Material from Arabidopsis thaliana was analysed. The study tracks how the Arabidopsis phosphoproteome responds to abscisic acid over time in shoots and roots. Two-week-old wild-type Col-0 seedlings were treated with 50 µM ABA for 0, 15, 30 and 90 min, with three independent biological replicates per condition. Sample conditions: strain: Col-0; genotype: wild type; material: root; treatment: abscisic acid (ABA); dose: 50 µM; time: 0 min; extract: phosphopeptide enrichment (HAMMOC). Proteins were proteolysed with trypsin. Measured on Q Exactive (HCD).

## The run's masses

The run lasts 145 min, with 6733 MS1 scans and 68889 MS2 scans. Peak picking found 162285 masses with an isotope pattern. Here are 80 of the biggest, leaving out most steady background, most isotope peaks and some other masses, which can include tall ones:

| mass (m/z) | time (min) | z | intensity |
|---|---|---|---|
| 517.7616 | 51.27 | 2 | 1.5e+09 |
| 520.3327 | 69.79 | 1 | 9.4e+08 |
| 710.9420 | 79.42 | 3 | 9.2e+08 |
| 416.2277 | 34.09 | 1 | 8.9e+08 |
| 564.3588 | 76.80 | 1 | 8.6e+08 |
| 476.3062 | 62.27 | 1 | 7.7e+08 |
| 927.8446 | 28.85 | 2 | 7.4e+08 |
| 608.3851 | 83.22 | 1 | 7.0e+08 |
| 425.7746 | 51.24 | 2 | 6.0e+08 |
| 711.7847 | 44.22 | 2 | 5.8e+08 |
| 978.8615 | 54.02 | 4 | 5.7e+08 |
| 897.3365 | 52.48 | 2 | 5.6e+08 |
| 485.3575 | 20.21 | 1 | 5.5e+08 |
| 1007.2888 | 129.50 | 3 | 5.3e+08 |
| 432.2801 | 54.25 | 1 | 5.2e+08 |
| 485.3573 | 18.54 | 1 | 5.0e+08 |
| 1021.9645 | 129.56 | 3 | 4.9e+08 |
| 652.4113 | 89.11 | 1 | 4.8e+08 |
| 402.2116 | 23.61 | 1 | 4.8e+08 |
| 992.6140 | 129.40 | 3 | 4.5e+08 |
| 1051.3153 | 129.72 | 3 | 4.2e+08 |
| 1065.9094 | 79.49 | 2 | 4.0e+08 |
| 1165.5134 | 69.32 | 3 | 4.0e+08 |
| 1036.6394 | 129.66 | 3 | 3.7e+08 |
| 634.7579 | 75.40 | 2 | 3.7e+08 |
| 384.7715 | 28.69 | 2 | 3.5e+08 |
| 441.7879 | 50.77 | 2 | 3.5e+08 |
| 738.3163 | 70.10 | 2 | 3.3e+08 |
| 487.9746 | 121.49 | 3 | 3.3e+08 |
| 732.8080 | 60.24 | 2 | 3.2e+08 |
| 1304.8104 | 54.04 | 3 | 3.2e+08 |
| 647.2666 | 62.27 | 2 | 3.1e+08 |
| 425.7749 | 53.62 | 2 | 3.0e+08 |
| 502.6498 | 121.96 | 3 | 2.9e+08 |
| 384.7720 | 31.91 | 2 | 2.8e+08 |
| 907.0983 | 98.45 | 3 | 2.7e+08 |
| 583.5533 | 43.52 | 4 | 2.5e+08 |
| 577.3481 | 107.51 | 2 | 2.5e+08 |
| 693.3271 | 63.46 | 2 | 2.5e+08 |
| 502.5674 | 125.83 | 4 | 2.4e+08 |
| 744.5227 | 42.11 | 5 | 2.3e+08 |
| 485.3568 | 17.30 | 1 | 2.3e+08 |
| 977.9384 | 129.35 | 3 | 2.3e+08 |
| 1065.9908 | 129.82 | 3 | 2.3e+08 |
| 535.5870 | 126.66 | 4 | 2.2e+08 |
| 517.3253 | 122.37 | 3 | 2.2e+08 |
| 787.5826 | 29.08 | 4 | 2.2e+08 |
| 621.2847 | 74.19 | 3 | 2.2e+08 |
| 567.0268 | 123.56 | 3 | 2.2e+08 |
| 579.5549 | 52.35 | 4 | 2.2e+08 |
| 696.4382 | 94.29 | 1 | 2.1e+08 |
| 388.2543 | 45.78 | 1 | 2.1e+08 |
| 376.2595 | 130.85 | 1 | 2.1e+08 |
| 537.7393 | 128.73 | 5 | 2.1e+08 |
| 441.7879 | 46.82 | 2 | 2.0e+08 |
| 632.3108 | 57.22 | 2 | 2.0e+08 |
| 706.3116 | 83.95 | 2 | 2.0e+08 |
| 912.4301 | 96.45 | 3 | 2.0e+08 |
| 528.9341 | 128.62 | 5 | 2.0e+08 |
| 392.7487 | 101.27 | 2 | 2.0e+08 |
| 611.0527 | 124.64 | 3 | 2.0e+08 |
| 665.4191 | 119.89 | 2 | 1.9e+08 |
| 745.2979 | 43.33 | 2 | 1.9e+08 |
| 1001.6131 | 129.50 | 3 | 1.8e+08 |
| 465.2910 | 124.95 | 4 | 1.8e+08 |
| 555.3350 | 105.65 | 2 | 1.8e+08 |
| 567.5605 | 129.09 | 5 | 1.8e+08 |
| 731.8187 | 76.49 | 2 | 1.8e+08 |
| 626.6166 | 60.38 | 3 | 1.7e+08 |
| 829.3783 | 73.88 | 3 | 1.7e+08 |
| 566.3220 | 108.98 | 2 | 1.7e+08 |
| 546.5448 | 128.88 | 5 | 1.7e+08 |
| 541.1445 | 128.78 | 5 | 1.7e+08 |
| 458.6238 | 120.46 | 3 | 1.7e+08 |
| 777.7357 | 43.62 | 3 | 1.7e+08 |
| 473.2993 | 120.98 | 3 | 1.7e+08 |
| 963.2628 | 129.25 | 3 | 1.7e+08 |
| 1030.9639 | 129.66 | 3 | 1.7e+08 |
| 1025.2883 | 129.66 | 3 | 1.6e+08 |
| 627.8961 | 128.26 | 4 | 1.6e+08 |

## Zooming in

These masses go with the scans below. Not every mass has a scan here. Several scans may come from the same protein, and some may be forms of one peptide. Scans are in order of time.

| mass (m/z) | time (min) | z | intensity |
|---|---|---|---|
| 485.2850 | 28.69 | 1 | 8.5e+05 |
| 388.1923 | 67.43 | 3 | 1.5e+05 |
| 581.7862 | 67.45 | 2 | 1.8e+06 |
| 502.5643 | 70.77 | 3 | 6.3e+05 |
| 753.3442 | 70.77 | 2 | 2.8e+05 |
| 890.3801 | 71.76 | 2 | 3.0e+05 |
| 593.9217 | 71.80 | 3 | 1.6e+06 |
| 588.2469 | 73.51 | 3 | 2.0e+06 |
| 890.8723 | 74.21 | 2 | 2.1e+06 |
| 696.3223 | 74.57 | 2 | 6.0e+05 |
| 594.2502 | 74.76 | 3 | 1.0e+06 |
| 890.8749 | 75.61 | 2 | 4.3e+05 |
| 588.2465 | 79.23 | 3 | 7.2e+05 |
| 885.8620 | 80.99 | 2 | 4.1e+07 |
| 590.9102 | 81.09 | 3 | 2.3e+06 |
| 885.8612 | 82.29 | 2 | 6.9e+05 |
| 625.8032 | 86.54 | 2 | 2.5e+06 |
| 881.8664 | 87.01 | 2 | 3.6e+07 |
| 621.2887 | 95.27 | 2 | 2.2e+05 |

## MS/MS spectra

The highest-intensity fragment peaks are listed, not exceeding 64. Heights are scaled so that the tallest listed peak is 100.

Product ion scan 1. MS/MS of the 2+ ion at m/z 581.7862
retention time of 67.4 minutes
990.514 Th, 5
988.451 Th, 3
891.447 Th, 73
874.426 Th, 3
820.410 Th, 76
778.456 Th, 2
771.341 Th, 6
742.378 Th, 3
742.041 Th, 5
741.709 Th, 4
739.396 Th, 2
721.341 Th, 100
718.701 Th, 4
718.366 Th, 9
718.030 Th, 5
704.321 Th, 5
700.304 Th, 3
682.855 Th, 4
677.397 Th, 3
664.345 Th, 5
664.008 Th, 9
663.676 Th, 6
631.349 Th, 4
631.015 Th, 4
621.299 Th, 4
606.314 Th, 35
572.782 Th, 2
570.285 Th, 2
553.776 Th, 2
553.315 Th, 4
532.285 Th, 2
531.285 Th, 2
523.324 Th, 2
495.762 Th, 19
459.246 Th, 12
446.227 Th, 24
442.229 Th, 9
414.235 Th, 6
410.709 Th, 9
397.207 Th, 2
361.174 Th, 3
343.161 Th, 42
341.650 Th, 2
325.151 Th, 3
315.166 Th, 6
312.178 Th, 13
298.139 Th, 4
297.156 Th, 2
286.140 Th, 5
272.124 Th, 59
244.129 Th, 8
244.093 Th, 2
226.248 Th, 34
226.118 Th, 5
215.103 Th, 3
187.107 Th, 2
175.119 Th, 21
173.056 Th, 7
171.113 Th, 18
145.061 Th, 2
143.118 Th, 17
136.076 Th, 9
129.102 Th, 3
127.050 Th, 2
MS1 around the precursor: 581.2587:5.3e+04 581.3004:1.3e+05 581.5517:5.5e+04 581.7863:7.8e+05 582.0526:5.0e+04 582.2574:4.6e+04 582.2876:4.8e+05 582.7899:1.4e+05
Plausible peptides:
1. GDVAVDFFHR: 99%
Identified fragments: VA-CO internal at 143.118, a2 at 145.061, VA internal at 171.113, b2 at 173.056, y1 at 175.119, DV-CO internal at 187.107, DV internal at 215.103, a3 at 244.129, b3 at 272.124, DVA internal at 286.140, y2 at 312.178, a4 at 315.166, b4-H2O at 325.151, b4 at 343.161, y5^2+ at 361.174, y6^2+ at 410.709, a5 at 414.235, b5 at 442.229, y7^2+ at 446.227, y3 at 459.246, y8^2+ at 495.762, parent-H2O^2+ at 572.782, y4 at 606.314, b7 at 704.321, y5 at 721.341, y6 at 820.410, y7-NH3 at 874.426, y7 at 891.447, b9 at 988.451, y8 at 990.514

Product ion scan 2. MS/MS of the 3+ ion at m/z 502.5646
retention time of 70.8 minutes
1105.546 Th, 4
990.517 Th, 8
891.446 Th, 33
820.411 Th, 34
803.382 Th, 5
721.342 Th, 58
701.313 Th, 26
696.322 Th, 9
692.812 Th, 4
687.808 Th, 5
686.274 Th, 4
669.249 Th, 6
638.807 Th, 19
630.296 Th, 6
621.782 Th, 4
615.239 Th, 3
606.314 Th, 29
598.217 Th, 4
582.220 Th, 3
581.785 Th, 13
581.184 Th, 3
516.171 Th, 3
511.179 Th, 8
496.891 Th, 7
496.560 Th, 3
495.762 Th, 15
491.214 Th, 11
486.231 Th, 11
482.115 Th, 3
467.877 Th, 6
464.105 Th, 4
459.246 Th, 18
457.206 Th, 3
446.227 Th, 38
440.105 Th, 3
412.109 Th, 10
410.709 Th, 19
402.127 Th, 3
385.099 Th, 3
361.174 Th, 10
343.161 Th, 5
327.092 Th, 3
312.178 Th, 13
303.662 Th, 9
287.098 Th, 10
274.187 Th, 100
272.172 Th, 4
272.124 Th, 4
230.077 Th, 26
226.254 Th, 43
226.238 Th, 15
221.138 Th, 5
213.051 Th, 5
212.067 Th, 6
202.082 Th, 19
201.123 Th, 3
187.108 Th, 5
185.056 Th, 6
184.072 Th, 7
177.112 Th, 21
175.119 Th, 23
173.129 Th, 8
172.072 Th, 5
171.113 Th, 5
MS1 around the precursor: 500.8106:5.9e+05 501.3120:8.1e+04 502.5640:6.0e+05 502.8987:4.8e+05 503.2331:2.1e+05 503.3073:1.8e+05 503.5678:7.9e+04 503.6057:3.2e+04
Against scan 1, this peptide measures about 343.11 Da heavier. Recurring here: scan 1's y5, y5^2+, y6, y6^2+, y7, y7^2+, y8 and y8^2+. Shifted by that mass: that scan's b2 to 516.171 (b5 here), b3 to 615.239 (b6 here), b4 to 686.274 (b7 here).
Plausible peptides:
1. NDNGDVAVDFFHR: 99%
Identified fragments: VA internal at 171.113, NG internal at 172.072, y1 at 175.119, a2 at 202.082, b2-H2O at 212.067, b2-NH3 at 213.051, b2 at 230.077, GDV internal at 272.124, DNG internal at 287.098, y4^2+ at 303.662, y2 at 312.178, b3-NH3 at 327.092, GDVA internal at 343.161, y5^2+ at 361.174, DNGD internal at 402.127, y6^2+ at 410.709, y7^2+ at 446.227, y3 at 459.246, y8^2+ at 495.762, parent-H2O^3+ at 496.560, parent-NH3^3+ at 496.891, b5 at 516.171, y10^2+ at 581.785, y4 at 606.314, b6 at 615.239, y11-NH3^2+ at 630.296, y11^2+ at 638.807, b7-NH3 at 669.249, b7 at 686.274, y12-NH3^2+ at 687.808, y12^2+ at 696.322, y5 at 721.342, y6-NH3 at 803.382, y6 at 820.411, y7 at 891.446, y8 at 990.517, y9 at 1105.546

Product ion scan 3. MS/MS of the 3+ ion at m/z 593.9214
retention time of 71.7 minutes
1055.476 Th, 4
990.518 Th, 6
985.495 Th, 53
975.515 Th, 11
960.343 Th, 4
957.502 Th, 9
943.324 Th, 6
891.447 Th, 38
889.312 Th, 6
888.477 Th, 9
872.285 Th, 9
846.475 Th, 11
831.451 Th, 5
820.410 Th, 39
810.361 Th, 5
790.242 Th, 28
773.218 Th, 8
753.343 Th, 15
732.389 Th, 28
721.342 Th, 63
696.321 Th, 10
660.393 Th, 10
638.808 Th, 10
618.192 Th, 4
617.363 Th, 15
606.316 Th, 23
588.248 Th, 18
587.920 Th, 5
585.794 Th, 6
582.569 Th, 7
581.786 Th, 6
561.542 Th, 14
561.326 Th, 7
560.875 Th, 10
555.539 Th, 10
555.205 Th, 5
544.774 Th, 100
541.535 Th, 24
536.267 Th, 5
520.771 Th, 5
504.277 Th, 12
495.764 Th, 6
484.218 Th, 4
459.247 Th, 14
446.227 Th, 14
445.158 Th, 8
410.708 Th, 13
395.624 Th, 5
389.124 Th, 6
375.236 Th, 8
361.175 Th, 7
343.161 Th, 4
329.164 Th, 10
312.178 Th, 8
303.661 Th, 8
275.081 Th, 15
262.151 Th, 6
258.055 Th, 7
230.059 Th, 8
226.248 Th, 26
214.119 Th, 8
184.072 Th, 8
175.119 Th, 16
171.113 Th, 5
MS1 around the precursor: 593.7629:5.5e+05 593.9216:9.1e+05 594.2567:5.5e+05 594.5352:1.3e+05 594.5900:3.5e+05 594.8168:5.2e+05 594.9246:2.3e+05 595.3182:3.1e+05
Relative to scan 2, this peptide measures about 274.07 Da heavier. The peaks in common include scan 2's y6^2+, y7, y7^2+, y8, y8^2+, y10^2+, y11^2+ and y12^2+. Moved by the same mass: scan 2's b5 to 790.242 (b7 here), b6 to 889.312 (b8 here), b7 to 960.343 (b9 here).
Plausible peptides:
1. C[Carbamidomethyl]NNDNGDVAVDFFHR: 99%
Identified fragments: VA internal at 171.113, y1 at 175.119, b2-NH3 at 258.055, b2 at 275.081, y4^2+ at 303.661, y2 at 312.178, y5^2+ at 361.175, b3 at 389.124, y6^2+ at 410.708, y7^2+ at 446.227, y3 at 459.247, y8^2+ at 495.764, y10^2+ at 581.786, parent-H2O^3+ at 587.920, parent-NH3^3+ at 588.248, y4 at 606.316, b5 at 618.192, y11^2+ at 638.808, y12^2+ at 696.321, y5 at 721.342, y13^2+ at 753.343, b7-NH3 at 773.218, b7 at 790.242, y14^2+ at 810.361, y6 at 820.410, b8-NH3 at 872.285, b8 at 889.312, y7 at 891.447, b9-NH3 at 943.324, b9 at 960.343, y8 at 990.518
Another precursor seems to contribute: VNEWVAEITK, 2+, precursor 594.82. Ions: b2 at 214.119, b3 at 343.161, y5 at 561.326, y6 at 660.393, y7 at 846.475, y8 at 975.515

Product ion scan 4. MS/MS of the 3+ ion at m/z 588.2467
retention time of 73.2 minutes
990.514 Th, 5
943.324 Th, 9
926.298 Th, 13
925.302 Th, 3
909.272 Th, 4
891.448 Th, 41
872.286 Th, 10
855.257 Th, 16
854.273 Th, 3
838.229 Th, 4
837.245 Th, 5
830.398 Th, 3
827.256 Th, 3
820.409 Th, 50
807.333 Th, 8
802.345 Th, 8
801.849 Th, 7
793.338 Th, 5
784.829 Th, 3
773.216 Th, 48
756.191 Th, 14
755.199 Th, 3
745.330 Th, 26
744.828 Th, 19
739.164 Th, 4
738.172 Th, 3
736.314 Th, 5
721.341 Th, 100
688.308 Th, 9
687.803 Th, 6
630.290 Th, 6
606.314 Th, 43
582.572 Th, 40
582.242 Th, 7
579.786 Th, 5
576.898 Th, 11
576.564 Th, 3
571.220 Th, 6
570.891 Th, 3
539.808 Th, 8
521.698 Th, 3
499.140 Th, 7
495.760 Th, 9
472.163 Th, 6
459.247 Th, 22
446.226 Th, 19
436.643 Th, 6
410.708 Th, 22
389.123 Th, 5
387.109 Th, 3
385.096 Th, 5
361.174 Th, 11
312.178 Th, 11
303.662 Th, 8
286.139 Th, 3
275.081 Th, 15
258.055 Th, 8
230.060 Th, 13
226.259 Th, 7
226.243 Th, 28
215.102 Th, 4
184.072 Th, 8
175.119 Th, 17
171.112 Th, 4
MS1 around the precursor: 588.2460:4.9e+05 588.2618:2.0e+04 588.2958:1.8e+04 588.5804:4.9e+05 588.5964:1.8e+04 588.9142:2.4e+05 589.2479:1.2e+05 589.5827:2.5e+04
Compared with scan 3, this peptide measures about 17.02 Da lighter. The peaks in common include that scan's y5, y5^2+, y6, y6^2+, y7, y7^2+, y8 and y8^2+. Shifted by that mass, divided by the ion's charge: scan 3's b7 to 773.216, b8 to 872.286, b9 to 943.324, y11^2+ to 630.290, y12^2+ to 687.803.
Plausible peptides:
1. C[Carbamidomethyl]NNDN[Ammonia-loss]GDVAVDFFHR: 70%
2. other: 30%
Identified fragments: VA internal at 171.112, y1 at 175.119, DV internal at 215.102, b2-NH3 at 258.055, b2 at 275.081, DVA internal at 286.139, y4^2+ at 303.662, y2 at 312.178, y5^2+ at 361.174, DN[Ammonia-loss]GD internal at 385.096, b3 at 389.123, y6^2+ at 410.708, y7^2+ at 446.226, y3 at 459.247, y8^2+ at 495.760, parent-H2O^3+ at 582.242, parent-NH3^3+ at 582.572, y4 at 606.314, y11^2+ at 630.290, y12^2+ at 687.803, y12^2+ isotope at 688.308, y5 at 721.341, y13-NH3^2+ at 736.314, y13^2+ at 744.828, y13^2+ isotope at 745.330, b7-H2O at 755.199, b7-NH3 at 756.191, b7 at 773.216, y14-NH3^2+ at 793.338, y14^2+ at 801.849, y14^2+ isotope at 802.345, y6 at 820.409, b8-H2O at 854.273, b8-NH3 at 855.257, b8 at 872.286, y7 at 891.448, b9-H2O at 925.302, b9-NH3 at 926.298, b9 at 943.324, y8 at 990.514

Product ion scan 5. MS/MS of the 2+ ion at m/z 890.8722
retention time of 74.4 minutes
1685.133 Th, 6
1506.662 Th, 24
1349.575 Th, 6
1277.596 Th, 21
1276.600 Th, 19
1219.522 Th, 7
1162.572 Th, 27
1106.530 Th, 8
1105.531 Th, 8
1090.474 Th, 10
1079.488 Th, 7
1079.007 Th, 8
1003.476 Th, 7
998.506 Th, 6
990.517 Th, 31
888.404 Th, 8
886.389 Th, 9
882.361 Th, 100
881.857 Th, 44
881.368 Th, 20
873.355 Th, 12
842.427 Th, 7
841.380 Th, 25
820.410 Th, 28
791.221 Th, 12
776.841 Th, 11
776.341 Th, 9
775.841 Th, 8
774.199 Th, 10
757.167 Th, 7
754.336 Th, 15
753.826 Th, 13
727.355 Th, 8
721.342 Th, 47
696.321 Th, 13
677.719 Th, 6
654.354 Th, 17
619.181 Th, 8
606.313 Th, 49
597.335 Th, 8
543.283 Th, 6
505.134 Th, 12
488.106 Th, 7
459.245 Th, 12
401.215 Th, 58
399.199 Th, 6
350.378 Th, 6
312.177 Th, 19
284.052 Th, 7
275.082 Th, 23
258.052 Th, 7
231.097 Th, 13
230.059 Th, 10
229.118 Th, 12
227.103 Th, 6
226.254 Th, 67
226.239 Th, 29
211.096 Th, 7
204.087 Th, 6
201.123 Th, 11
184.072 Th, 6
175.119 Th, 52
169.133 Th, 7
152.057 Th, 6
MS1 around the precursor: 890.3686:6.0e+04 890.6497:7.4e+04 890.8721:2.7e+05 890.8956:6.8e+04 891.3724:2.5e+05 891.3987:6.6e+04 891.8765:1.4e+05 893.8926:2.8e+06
Against scan 3, the neutral mass is about 0.99 Da heavier. Recurring here: scan 3's y1, y2, y3, y4, y5, y6, y8 and y12^2+. Moved by the same mass, divided by the ion's charge: scan 3's b5 to 619.181, b7 to 791.221, y13^2+ to 753.826.
Plausible peptides:
1. C[Carbamidomethyl]NN[Deamidated]DNGDVAVDFFHR: 98%
Identified fragments: y1 at 175.119, b2-NH3 at 258.052, b2 at 275.082, y2 at 312.177, y3 at 459.245, b4-NH3 at 488.106, b4 at 505.134, y4 at 606.313, b5 at 619.181, y12^2+ at 696.321, y5 at 721.342, y13^2+ at 753.826, b7-NH3 at 774.199, b7 at 791.221, y6 at 820.410, parent-H2O^2+ at 881.857, parent-NH3^2+ at 882.361, y8 at 990.517, y9 at 1105.531, y9 isotope at 1106.530, y10 at 1162.572, y11 at 1276.600, y11 isotope at 1277.596, y13 at 1506.662

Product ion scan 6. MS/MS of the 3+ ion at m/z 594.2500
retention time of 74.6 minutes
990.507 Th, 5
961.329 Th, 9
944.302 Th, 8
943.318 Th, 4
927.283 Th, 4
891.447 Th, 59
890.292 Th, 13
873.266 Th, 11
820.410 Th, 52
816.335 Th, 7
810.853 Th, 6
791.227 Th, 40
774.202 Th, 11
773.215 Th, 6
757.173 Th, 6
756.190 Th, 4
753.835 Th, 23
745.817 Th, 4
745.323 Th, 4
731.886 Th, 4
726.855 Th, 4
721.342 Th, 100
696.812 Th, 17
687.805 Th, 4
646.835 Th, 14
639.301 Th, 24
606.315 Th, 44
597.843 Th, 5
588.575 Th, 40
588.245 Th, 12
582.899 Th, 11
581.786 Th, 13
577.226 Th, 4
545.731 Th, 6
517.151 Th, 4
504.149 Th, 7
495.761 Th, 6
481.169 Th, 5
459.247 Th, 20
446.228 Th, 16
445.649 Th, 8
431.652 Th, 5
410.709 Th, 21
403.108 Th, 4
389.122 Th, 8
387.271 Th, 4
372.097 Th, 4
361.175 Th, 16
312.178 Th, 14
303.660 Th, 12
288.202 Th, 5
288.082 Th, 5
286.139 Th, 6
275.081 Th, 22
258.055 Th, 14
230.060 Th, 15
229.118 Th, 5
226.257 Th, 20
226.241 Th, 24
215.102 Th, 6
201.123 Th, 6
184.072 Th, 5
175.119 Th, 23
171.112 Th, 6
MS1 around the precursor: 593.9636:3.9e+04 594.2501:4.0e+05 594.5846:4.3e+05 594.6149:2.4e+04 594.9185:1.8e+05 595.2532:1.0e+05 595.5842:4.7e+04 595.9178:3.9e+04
The same neutral mass as scan 5, at another charge and at about the same time. A modification may sit on another residue here, which would move the fragments between the two sites. Recurring here: scan 5's y1, y2, y3, y4, y5, y6, y8 and y13^2+.
Plausible peptides:
1. C[Carbamidomethyl]NNDN[Deamidated]GDVAVDFFHR: 99%
Identified fragments: VA internal at 171.112, y1 at 175.119, DV internal at 215.102, b2-NH3 at 258.055, b2 at 275.081, DVA internal at 286.139, DN[Deamidated]G internal at 288.082, y4^2+ at 303.660, y2 at 312.178, y5^2+ at 361.175, b3-NH3 at 372.097, b3 at 389.122, DN[Deamidated]GD internal at 403.108, y6^2+ at 410.709, y7^2+ at 446.228, y3 at 459.247, y8^2+ at 495.761, b4 at 504.149, y10^2+ at 581.786, parent-H2O^3+ at 588.245, parent-NH3^3+ at 588.575, y4 at 606.315, y11^2+ at 639.301, y12-H2O^2+ at 687.805, y12^2+ at 696.812, y5 at 721.342, y13-NH3^2+ at 745.323, y13^2+ at 753.835, b7-H2O at 773.215, b7-NH3 at 774.202, b7 at 791.227, y14^2+ at 810.853, y6 at 820.410, b8-NH3 at 873.266, b8 at 890.292, y7 at 891.447, b9-H2O at 943.318, b9-NH3 at 944.302, b9 at 961.329, y8 at 990.507

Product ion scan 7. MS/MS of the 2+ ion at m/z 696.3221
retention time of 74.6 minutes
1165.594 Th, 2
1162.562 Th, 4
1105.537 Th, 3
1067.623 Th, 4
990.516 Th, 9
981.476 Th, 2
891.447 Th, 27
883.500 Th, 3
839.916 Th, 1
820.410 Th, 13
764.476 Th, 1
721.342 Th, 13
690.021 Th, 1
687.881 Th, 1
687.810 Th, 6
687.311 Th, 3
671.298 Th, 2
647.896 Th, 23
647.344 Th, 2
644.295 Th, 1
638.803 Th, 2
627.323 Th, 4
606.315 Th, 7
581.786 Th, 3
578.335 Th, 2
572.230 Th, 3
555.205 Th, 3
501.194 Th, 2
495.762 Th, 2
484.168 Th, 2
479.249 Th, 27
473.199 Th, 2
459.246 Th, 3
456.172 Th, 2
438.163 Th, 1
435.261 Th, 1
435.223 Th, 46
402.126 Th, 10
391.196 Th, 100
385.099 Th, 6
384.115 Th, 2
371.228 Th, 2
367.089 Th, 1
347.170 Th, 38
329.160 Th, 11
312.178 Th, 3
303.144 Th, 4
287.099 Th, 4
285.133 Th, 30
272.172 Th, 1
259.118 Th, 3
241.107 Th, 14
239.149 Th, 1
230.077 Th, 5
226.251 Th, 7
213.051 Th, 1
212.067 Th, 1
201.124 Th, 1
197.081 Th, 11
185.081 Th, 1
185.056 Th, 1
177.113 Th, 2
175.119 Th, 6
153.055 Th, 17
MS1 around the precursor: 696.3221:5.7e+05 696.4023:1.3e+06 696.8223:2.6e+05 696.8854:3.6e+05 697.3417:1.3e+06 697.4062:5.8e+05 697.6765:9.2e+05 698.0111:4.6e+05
Relative to scan 2, this peptide measures about 114.04 Da lighter. Recurring here: scan 2's y5, y6, y7, y8, y8^2+, y9, y10^2+ and y11^2+. Moved by the same mass: that scan's b5 to 402.126 (b4 here), b6 to 501.194 (b5 here), b7 to 572.230 (b6 here).
Plausible peptides:
1. DNGDVAVDFFHR: 99%
Identified fragments: y1 at 175.119, b2-H2O at 212.067, b2-NH3 at 213.051, b2 at 230.077, b3 at 287.099, y2 at 312.178, b4-H2O at 384.115, b4-NH3 at 385.099, b4 at 402.126, y3 at 459.246, a5 at 473.199, b5-NH3 at 484.168, y8^2+ at 495.762, b5 at 501.194, b6-NH3 at 555.205, b6 at 572.230, y10^2+ at 581.786, y4 at 606.315, y11^2+ at 638.803, b7 at 671.298, parent-H2O^2+ at 687.311, parent-NH3^2+ at 687.810, y5 at 721.342, y6 at 820.410, y7 at 891.447, y8 at 990.516, y9 at 1105.537, y10 at 1162.562

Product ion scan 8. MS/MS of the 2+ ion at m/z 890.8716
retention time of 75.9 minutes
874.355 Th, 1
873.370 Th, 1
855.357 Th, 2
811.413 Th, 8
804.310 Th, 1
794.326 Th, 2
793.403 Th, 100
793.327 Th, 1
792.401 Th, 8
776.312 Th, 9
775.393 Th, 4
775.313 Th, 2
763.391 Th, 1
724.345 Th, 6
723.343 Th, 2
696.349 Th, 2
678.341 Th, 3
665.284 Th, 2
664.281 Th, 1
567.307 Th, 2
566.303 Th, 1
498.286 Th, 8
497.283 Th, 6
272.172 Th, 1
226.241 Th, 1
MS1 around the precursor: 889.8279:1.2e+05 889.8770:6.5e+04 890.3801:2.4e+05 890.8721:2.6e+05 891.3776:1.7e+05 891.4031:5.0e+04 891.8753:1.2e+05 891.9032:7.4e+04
Plausible peptides: no peptide assigned

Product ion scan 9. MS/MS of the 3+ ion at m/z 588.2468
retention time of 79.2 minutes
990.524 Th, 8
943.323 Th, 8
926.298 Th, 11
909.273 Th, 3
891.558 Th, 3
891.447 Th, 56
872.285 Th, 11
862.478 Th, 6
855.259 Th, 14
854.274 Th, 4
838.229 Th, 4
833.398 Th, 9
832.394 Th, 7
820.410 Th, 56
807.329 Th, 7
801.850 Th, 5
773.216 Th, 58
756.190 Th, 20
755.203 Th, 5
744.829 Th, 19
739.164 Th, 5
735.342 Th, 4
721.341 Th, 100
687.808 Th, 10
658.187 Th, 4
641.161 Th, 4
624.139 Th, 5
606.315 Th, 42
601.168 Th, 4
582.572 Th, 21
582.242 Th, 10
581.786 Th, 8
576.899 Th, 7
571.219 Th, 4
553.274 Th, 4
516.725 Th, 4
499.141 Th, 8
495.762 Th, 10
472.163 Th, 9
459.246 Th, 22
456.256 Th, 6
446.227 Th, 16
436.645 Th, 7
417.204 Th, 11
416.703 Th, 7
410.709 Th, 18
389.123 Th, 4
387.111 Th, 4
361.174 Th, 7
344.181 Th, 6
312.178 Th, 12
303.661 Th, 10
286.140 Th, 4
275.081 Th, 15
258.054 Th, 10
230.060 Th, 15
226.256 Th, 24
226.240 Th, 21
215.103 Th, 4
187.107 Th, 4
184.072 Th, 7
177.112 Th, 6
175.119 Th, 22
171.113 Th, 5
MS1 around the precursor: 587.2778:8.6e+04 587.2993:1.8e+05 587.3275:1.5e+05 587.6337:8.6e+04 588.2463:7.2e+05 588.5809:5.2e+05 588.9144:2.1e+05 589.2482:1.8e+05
Against scan 3, this peptide measures about 17.02 Da lighter. Recurring here: that scan's y5^2+, y6, y6^2+, y7, y7^2+, y8, y8^2+ and y10^2+. Shifted by that mass, divided by the ion's charge: scan 3's b5 to 601.168, b7 to 773.216, b8 to 872.285, b9 to 943.323, y12^2+ to 687.808.
Plausible peptides:
1. C[Carbamidomethyl]NNDN[Ammonia-loss]GDVAVDFFHR: 70%
2. other: 30%
Identified fragments: VA internal at 171.113, y1 at 175.119, DV-CO internal at 187.107, DV internal at 215.103, b2-NH3 at 258.054, b2 at 275.081, DVA internal at 286.140, y4^2+ at 303.661, y2 at 312.178, y5^2+ at 361.174, b3 at 389.123, y6^2+ at 410.709, y7^2+ at 446.227, y3 at 459.246, y8^2+ at 495.762, y9^2+ at 553.274, y10^2+ at 581.786, parent-H2O^3+ at 582.242, parent-NH3^3+ at 582.572, b5 at 601.168, y4 at 606.315, b6-NH3 at 641.161, b6 at 658.187, y12^2+ at 687.808, y5 at 721.341, y13^2+ at 744.829, b7-H2O at 755.203, b7-NH3 at 756.190, b7 at 773.216, y14^2+ at 801.850, y6 at 820.410, b8-H2O at 854.274, b8-NH3 at 855.259, b8 at 872.285, y7 at 891.447, b9-NH3 at 926.298, b9 at 943.323, y8 at 990.524

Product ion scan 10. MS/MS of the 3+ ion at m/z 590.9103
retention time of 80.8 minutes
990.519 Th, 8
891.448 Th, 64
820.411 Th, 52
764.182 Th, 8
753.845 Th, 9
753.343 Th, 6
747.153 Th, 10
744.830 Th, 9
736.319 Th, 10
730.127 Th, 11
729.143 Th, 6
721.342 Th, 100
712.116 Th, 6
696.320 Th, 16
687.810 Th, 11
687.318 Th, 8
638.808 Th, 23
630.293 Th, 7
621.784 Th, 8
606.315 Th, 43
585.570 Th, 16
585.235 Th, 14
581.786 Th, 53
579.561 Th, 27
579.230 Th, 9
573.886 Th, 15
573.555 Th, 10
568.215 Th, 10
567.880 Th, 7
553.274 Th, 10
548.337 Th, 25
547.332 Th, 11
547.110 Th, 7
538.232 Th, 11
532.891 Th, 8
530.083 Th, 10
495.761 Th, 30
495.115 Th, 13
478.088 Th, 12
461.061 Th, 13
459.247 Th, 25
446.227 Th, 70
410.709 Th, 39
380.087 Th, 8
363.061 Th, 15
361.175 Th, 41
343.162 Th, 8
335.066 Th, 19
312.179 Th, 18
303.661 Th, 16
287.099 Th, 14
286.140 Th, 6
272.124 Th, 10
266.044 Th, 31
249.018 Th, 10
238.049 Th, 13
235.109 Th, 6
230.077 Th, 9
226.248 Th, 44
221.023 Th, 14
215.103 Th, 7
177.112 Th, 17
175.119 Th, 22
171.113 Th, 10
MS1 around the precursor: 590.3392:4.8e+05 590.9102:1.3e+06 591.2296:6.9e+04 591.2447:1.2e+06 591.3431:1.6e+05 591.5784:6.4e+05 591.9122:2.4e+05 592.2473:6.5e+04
Compared with scan 3, the neutral mass is about 9.03 Da lighter. Shared peaks include that scan's y7, y7^2+, y8, y8^2+, y10^2+, y11^2+, y12^2+ and y13^2+. Shifted by that mass: scan 3's b2 to 266.044, b3 to 380.087.
Plausible peptides:
1. C[Trioxidation]NNDNGDVAVDFFHR: 90%
Identified fragments: VA internal at 171.113, y1 at 175.119, DV internal at 215.103, ND internal at 230.077, a2 at 238.049, b2-NH3 at 249.018, b2 at 266.044, GDV internal at 272.124, DVA internal at 286.140, DNG internal at 287.099, y4^2+ at 303.661, y2 at 312.179, GDVA internal at 343.162, y5^2+ at 361.175, b3-NH3 at 363.061, b3 at 380.087, y6^2+ at 410.709, y7^2+ at 446.227, y3 at 459.247, b4-NH3 at 478.088, b4 at 495.115, y8^2+ at 495.761, y9^2+ at 553.274, y10^2+ at 581.786, parent-NH3^3+ at 585.235, parent-NH3^3+ isotope at 585.570, y4 at 606.315, y11-NH3^2+ at 630.293, y11^2+ at 638.808, y12-H2O^2+ at 687.318, y12-NH3^2+ at 687.810, y12^2+ at 696.320, y5 at 721.342, y13-NH3^2+ at 744.830, y13^2+ at 753.343, y13^2+ isotope at 753.845, b7-NH3 at 764.182, y6 at 820.411, y7 at 891.448, y8 at 990.519

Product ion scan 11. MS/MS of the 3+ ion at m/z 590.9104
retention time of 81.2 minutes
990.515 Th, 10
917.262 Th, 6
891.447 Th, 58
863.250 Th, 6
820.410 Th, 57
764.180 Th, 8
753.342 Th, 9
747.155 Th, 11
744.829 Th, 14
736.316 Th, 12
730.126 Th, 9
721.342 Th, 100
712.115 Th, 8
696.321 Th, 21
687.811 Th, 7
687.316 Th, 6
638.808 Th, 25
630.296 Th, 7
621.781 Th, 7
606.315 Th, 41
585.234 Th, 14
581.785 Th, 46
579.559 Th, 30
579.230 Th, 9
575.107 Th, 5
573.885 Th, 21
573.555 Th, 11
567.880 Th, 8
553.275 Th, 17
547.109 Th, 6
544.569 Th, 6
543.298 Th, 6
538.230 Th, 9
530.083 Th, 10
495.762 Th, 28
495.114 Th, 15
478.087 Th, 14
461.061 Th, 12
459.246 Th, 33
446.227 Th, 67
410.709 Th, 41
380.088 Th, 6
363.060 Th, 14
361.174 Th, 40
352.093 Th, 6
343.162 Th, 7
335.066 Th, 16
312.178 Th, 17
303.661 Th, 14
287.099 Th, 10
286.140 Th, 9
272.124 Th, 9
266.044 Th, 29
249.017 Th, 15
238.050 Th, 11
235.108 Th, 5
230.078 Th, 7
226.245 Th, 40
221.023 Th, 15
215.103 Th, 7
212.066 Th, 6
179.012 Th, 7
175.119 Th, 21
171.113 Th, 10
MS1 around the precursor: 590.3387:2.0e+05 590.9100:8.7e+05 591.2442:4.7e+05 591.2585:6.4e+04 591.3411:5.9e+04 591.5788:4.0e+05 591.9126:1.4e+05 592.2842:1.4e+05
Same precursor as scan 10 and at about the same time. The peaks in common include that scan's y7^2+, y8, y8^2+, y9^2+, y10^2+, y11^2+, y12^2+ and y13^2+.
Plausible peptides:
1. C[Trioxidation]NNDNGDVAVDFFHR: 90%
Identified fragments: VA internal at 171.113, y1 at 175.119, DV internal at 215.103, ND internal at 230.078, a2 at 238.050, b2-NH3 at 249.017, b2 at 266.044, GDV internal at 272.124, DVA internal at 286.140, DNG internal at 287.099, y4^2+ at 303.661, y2 at 312.178, GDVA internal at 343.162, a3 at 352.093, y5^2+ at 361.174, b3-NH3 at 363.060, b3 at 380.088, y6^2+ at 410.709, y7^2+ at 446.227, y3 at 459.246, b4-NH3 at 478.087, b4 at 495.114, y8^2+ at 495.762, y9^2+ at 553.275, y10^2+ at 581.785, parent-NH3^3+ at 585.234, y4 at 606.315, y11-NH3^2+ at 630.296, y11^2+ at 638.808, y12-H2O^2+ at 687.316, y12-NH3^2+ at 687.811, y12^2+ at 696.321, y5 at 721.342, y13-NH3^2+ at 744.829, y13^2+ at 753.342, b7-NH3 at 764.180, y6 at 820.410, b8-NH3 at 863.250, y7 at 891.447, y8 at 990.515

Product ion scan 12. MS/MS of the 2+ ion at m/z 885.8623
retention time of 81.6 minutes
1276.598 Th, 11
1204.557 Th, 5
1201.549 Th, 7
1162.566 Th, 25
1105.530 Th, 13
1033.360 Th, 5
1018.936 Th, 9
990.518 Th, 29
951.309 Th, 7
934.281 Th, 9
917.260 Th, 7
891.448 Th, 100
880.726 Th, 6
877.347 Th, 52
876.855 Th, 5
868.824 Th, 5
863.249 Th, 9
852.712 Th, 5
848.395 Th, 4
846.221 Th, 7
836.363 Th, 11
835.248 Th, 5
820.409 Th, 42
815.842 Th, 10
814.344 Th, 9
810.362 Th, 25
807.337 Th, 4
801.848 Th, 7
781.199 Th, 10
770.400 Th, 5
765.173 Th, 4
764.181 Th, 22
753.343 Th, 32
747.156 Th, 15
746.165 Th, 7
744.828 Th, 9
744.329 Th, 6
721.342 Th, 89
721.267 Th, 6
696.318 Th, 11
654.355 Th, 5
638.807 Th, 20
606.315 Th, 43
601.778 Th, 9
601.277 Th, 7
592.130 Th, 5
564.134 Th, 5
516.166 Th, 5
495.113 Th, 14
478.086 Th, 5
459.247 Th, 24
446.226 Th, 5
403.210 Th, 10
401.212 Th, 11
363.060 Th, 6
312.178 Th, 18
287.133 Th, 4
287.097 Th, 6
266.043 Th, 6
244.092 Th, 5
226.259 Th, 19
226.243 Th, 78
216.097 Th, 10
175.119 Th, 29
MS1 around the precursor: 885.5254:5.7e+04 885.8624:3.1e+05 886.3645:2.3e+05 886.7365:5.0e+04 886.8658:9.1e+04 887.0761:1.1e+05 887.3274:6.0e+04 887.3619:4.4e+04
The same neutral mass as scan 11, at another charge and at about the same time. Shared peaks include scan 11's y5, y6, y7, y7^2+, y8, y11^2+, y12^2+ and y13^2+.
Plausible peptides:
1. C[Trioxidation]NNDNGDVAVDFFHR: 90%
Identified fragments: y1 at 175.119, b2 at 266.043, DNG internal at 287.097, y2 at 312.178, b3-NH3 at 363.060, y7^2+ at 446.226, y3 at 459.247, b4-NH3 at 478.086, b4 at 495.113, b5-NH3 at 592.130, y4 at 606.315, y11^2+ at 638.807, y12^2+ at 696.318, y5 at 721.342, y13-H2O^2+ at 744.329, y13-NH3^2+ at 744.828, y13^2+ at 753.343, b7-NH3 at 764.181, b7 at 781.199, y14-NH3^2+ at 801.848, y14^2+ at 810.362, y6 at 820.409, b8-NH3 at 863.249, parent-H2O^2+ at 876.855, parent-NH3^2+ at 877.347, y7 at 891.448, b9-NH3 at 934.281, b9 at 951.309, y8 at 990.518, b10-NH3 at 1033.360, y9 at 1105.530, y10 at 1162.566, y11 at 1276.598

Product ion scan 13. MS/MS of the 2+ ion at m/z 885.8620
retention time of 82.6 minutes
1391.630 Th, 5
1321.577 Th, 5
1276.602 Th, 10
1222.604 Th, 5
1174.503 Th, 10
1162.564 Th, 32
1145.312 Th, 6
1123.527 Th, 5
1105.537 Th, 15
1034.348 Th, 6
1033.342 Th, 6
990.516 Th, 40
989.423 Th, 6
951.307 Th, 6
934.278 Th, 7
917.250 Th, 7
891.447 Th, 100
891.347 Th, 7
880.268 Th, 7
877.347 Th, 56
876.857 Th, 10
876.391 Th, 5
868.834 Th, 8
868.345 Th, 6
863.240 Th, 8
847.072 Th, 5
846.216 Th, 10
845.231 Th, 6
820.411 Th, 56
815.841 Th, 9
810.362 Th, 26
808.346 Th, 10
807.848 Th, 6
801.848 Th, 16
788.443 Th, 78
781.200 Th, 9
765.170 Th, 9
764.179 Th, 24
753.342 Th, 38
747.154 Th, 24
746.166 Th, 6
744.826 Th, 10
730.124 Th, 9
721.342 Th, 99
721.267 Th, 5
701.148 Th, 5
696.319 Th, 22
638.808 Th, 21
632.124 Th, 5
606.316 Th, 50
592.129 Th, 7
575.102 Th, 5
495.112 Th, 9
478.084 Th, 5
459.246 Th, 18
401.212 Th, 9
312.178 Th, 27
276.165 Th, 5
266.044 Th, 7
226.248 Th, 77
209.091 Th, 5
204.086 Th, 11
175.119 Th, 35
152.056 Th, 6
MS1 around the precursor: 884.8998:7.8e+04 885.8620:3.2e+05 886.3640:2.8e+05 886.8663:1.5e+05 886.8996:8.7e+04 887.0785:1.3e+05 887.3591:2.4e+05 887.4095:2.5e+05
Same neutral mass as scan 11, at another charge. Shared peaks include that scan's y4, y5, y6, y7, y8, y11^2+, y12^2+ and y13^2+.
Plausible peptides:
1. C[Trioxidation]NNDNGDVAVDFFHR: 90%
Identified fragments: y1 at 175.119, b2 at 266.044, y2 at 312.178, y3 at 459.246, b4-NH3 at 478.084, b4 at 495.112, b5-NH3 at 592.129, y4 at 606.316, y11^2+ at 638.808, y12^2+ at 696.319, y5 at 721.342, y13-NH3^2+ at 744.826, y13^2+ at 753.342, b7-NH3 at 764.179, b7 at 781.200, y14-NH3^2+ at 801.848, y14^2+ at 810.362, y6 at 820.411, b8-NH3 at 863.240, parent-H2O^2+ at 876.857, parent-NH3^2+ at 877.347, b8 at 880.268, y7 at 891.447, b9-NH3 at 934.278, b9 at 951.307, y8 at 990.516, b10-NH3 at 1033.342, b10-NH3 isotope at 1034.348, y9 at 1105.537, y10 at 1162.564, y11 at 1276.602, y12 at 1391.630

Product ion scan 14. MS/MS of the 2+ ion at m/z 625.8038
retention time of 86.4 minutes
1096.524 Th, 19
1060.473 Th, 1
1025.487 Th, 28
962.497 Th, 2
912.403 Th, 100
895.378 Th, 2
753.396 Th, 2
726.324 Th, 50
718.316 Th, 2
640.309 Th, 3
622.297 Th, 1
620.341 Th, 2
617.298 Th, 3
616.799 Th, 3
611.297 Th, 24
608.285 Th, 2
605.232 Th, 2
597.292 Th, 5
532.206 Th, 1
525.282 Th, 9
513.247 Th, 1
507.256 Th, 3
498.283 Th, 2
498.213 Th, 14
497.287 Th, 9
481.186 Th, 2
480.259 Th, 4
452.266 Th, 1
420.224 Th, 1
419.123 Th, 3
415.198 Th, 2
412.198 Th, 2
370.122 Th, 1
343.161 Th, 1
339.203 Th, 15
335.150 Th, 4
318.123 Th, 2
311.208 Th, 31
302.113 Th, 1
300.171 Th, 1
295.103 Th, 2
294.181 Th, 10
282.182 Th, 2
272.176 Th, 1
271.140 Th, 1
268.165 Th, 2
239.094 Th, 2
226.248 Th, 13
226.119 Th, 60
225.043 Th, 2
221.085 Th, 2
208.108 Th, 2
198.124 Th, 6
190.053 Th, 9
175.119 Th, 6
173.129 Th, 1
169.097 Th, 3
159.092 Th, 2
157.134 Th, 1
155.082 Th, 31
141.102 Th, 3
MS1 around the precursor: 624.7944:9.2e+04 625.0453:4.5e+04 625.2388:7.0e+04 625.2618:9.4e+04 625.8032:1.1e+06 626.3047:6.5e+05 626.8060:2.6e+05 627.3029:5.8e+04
Plausible peptides:
1. GPALWDIYC[Carbamidomethyl]R: 99%
Identified fragments: PA-CO internal at 141.102, b2 at 155.082, imm. W at 159.092, PA internal at 169.097, y1 at 175.119, a3 at 198.124, b3-H2O at 208.108, b3 at 226.119, LW-CO internal at 272.176, PAL internal at 282.182, LW internal at 300.171, WD internal at 302.113, a4 at 311.208, y2-NH3 at 318.123, y2 at 335.150, b4 at 339.203, LWD internal at 415.198, y3-NH3 at 481.186, a5 at 497.287, y3 at 498.213, y7^2+ at 513.247, b5 at 525.282, y9^2+ at 597.292, y4 at 611.297, parent-H2O^2+ at 616.799, parent-H2O^2+ isotope at 617.298, b6-H2O at 622.297, b6 at 640.309, y5 at 726.324, b7 at 753.396, y6-NH3 at 895.378, y6 at 912.403, y7 at 1025.487, y8 at 1096.524

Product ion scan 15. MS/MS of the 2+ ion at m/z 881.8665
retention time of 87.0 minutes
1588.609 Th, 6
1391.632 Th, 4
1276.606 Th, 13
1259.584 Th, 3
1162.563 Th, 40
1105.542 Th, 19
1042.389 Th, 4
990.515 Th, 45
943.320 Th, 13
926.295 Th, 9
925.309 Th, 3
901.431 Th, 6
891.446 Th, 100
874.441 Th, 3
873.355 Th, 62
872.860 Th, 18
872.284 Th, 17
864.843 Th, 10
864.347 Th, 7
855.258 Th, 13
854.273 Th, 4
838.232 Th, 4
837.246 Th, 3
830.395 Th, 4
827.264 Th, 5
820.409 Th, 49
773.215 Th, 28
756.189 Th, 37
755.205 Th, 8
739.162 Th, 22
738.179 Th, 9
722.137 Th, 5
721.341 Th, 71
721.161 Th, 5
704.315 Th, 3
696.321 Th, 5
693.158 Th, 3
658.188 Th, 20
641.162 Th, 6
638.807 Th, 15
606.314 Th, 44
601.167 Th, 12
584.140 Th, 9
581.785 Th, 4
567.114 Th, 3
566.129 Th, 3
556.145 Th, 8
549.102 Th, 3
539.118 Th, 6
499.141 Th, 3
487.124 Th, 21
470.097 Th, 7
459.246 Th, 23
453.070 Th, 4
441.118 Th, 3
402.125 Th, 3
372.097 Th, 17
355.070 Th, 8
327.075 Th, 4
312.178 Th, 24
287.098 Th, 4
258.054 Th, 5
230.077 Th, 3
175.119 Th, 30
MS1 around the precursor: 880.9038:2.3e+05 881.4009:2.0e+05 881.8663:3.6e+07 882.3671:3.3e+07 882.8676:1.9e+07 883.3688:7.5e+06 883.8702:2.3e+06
Compared with scan 3, the neutral mass is about 17.02 Da lighter. Shared peaks include scan 3's y4, y5, y6, y7, y8, y10^2+, y11^2+ and y12^2+. Shifted by that mass: scan 3's b2 to 258.054, b3 to 372.097, b5 to 601.167, b7 to 773.215, b8 to 872.284.
Plausible peptides:
1. C[Carbamidomethyl]N[Ammonia-loss]NDNGDVAVDFFHR: 50%
2. C[Carbamidomethyl]NN[Ammonia-loss]DNGDVAVDFFHR: 20%
3. other: 30%
The fragments leave the site open.
Identified fragments under the best match: y1 at 175.119, ND internal at 230.077, b2 at 258.054, DNG internal at 287.098, y2 at 312.178, b3-NH3 at 355.070, b3 at 372.097, DNGD internal at 402.125, y3 at 459.246, b4-NH3 at 470.097, b4 at 487.124, y10^2+ at 581.785, b5-NH3 at 584.140, b5 at 601.167, y4 at 606.314, y11^2+ at 638.807, b6-NH3 at 641.162, b6 at 658.188, y12^2+ at 696.321, y5-NH3 at 704.315, y5 at 721.341, b7-H2O at 755.205, b7-NH3 at 756.189, b7 at 773.215, y6 at 820.409, b8-H2O at 854.273, b8-NH3 at 855.258, b8 at 872.284, parent-H2O^2+ at 872.860, parent-NH3^2+ at 873.355, y7 at 891.446, b9-H2O at 925.309, b9-NH3 at 926.295, b9 at 943.320, y8 at 990.515, b10 at 1042.389, y9 at 1105.542, y10 at 1162.563, y11-NH3 at 1259.584, y11 at 1276.606, y12 at 1391.632, b14 at 1588.609

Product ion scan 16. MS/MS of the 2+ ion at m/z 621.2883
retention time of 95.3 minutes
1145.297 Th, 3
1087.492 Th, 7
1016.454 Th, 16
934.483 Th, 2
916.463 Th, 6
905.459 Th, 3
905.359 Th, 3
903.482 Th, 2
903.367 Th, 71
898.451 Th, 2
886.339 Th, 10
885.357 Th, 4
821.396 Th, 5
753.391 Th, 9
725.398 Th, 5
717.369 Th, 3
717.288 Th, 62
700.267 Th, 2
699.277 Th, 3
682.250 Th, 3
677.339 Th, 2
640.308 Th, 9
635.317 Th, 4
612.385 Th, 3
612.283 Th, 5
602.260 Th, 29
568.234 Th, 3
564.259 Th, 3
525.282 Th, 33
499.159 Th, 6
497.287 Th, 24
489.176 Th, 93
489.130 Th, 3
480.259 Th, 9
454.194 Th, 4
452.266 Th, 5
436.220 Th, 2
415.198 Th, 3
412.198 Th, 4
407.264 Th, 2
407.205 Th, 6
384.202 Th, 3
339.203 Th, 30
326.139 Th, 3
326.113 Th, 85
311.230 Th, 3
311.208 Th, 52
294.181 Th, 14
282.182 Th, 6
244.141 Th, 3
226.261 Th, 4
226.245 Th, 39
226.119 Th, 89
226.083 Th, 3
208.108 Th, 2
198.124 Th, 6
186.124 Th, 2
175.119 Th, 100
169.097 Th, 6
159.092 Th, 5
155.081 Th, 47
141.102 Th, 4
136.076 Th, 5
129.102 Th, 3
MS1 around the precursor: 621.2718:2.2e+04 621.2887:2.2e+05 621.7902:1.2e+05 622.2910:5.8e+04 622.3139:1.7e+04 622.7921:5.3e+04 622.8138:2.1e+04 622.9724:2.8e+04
Compared with scan 14, the neutral mass is about 9.03 Da lighter. Shared peaks include scan 14's b2, b3, b4, b5, b6, b7 and y1. Moved by the same mass: that scan's y2 to 326.113, y3 to 489.176, y4 to 602.260, y5 to 717.288, y6 to 903.367.
Plausible peptides:
1. GPALWDIYC[Trioxidation]R: 90%
Identified fragments: imm. Y at 136.076, PA-CO internal at 141.102, b2 at 155.081, imm. W at 159.092, PA internal at 169.097, y1 at 175.119, a3 at 198.124, b3-H2O at 208.108, b3 at 226.119, PAL internal at 282.182, a4 at 311.208, y2 at 326.113, b4 at 339.203, LWD internal at 415.198, y3 at 489.176, a5 at 497.287, b5 at 525.282, y4 at 602.260, parent-H2O^2+ at 612.283, b6 at 640.308, y5-H2O at 699.277, y5-NH3 at 700.267, y5 at 717.288, a7 at 725.398, b7 at 753.391, y6-H2O at 885.357, y6-NH3 at 886.339, b8-H2O at 898.451, y6 at 903.367, b8 at 916.463, y7 at 1016.454, y8 at 1087.492

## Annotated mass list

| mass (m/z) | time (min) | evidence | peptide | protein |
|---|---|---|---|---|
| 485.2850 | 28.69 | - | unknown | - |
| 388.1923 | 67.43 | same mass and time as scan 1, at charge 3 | GDVAVDFFHR | BGLU23 |
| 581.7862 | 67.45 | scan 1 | GDVAVDFFHR | BGLU23 |
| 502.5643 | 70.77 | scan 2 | NDNGDVAVDFFHR | BGLU23 |
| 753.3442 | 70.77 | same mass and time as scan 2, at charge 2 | NDNGDVAVDFFHR | BGLU23 |
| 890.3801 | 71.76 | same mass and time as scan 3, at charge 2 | C[Carbamidomethyl]NNDNGDVAVDFFHR | BGLU23 |
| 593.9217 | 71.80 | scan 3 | C[Carbamidomethyl]NNDNGDVAVDFFHR | BGLU23 |
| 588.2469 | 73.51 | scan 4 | C[Carbamidomethyl]NNDN[Ammonia-loss]GDVAVDFFHR (uncertain) | BGLU23, if the peptide is right |
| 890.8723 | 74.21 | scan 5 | C[Carbamidomethyl]NN[Deamidated]DNGDVAVDFFHR | BGLU23 |
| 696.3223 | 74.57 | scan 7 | DNGDVAVDFFHR | BGLU23 |
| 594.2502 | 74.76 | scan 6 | C[Carbamidomethyl]NNDN[Deamidated]GDVAVDFFHR | BGLU23 |
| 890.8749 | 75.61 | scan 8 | unknown | - |
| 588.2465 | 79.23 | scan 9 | C[Carbamidomethyl]NNDN[Ammonia-loss]GDVAVDFFHR (uncertain) | BGLU23, if the peptide is right |
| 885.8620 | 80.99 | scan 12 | C[Trioxidation]NNDNGDVAVDFFHR | BGLU23 |
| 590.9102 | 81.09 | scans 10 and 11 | C[Trioxidation]NNDNGDVAVDFFHR | BGLU23 |
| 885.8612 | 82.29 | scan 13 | C[Trioxidation]NNDNGDVAVDFFHR | BGLU23 |
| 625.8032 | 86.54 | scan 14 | GPALWDIYC[Carbamidomethyl]R | BGLU23 (or a close relative) |
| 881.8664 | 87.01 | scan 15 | C[Carbamidomethyl]N[Ammonia-loss]NDNGDVAVDFFHR (uncertain) | BGLU23, if the peptide is right |
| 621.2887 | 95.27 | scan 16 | GPALWDIYC[Trioxidation]R | BGLU23 (or a close relative) |

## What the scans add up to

- Scans 1, 2, 3, 5, 6, 7, 10, 11, 12, 13, 14 and 16: 5 peptides of Beta-glucosidase 23 (BGLU23, Q9SR37). These scans cover residues 65-74 and 80-94 of its 524 residues. 1 of the peptides could also come from a close relative. Scans 4, 9 and 15 may belong here too.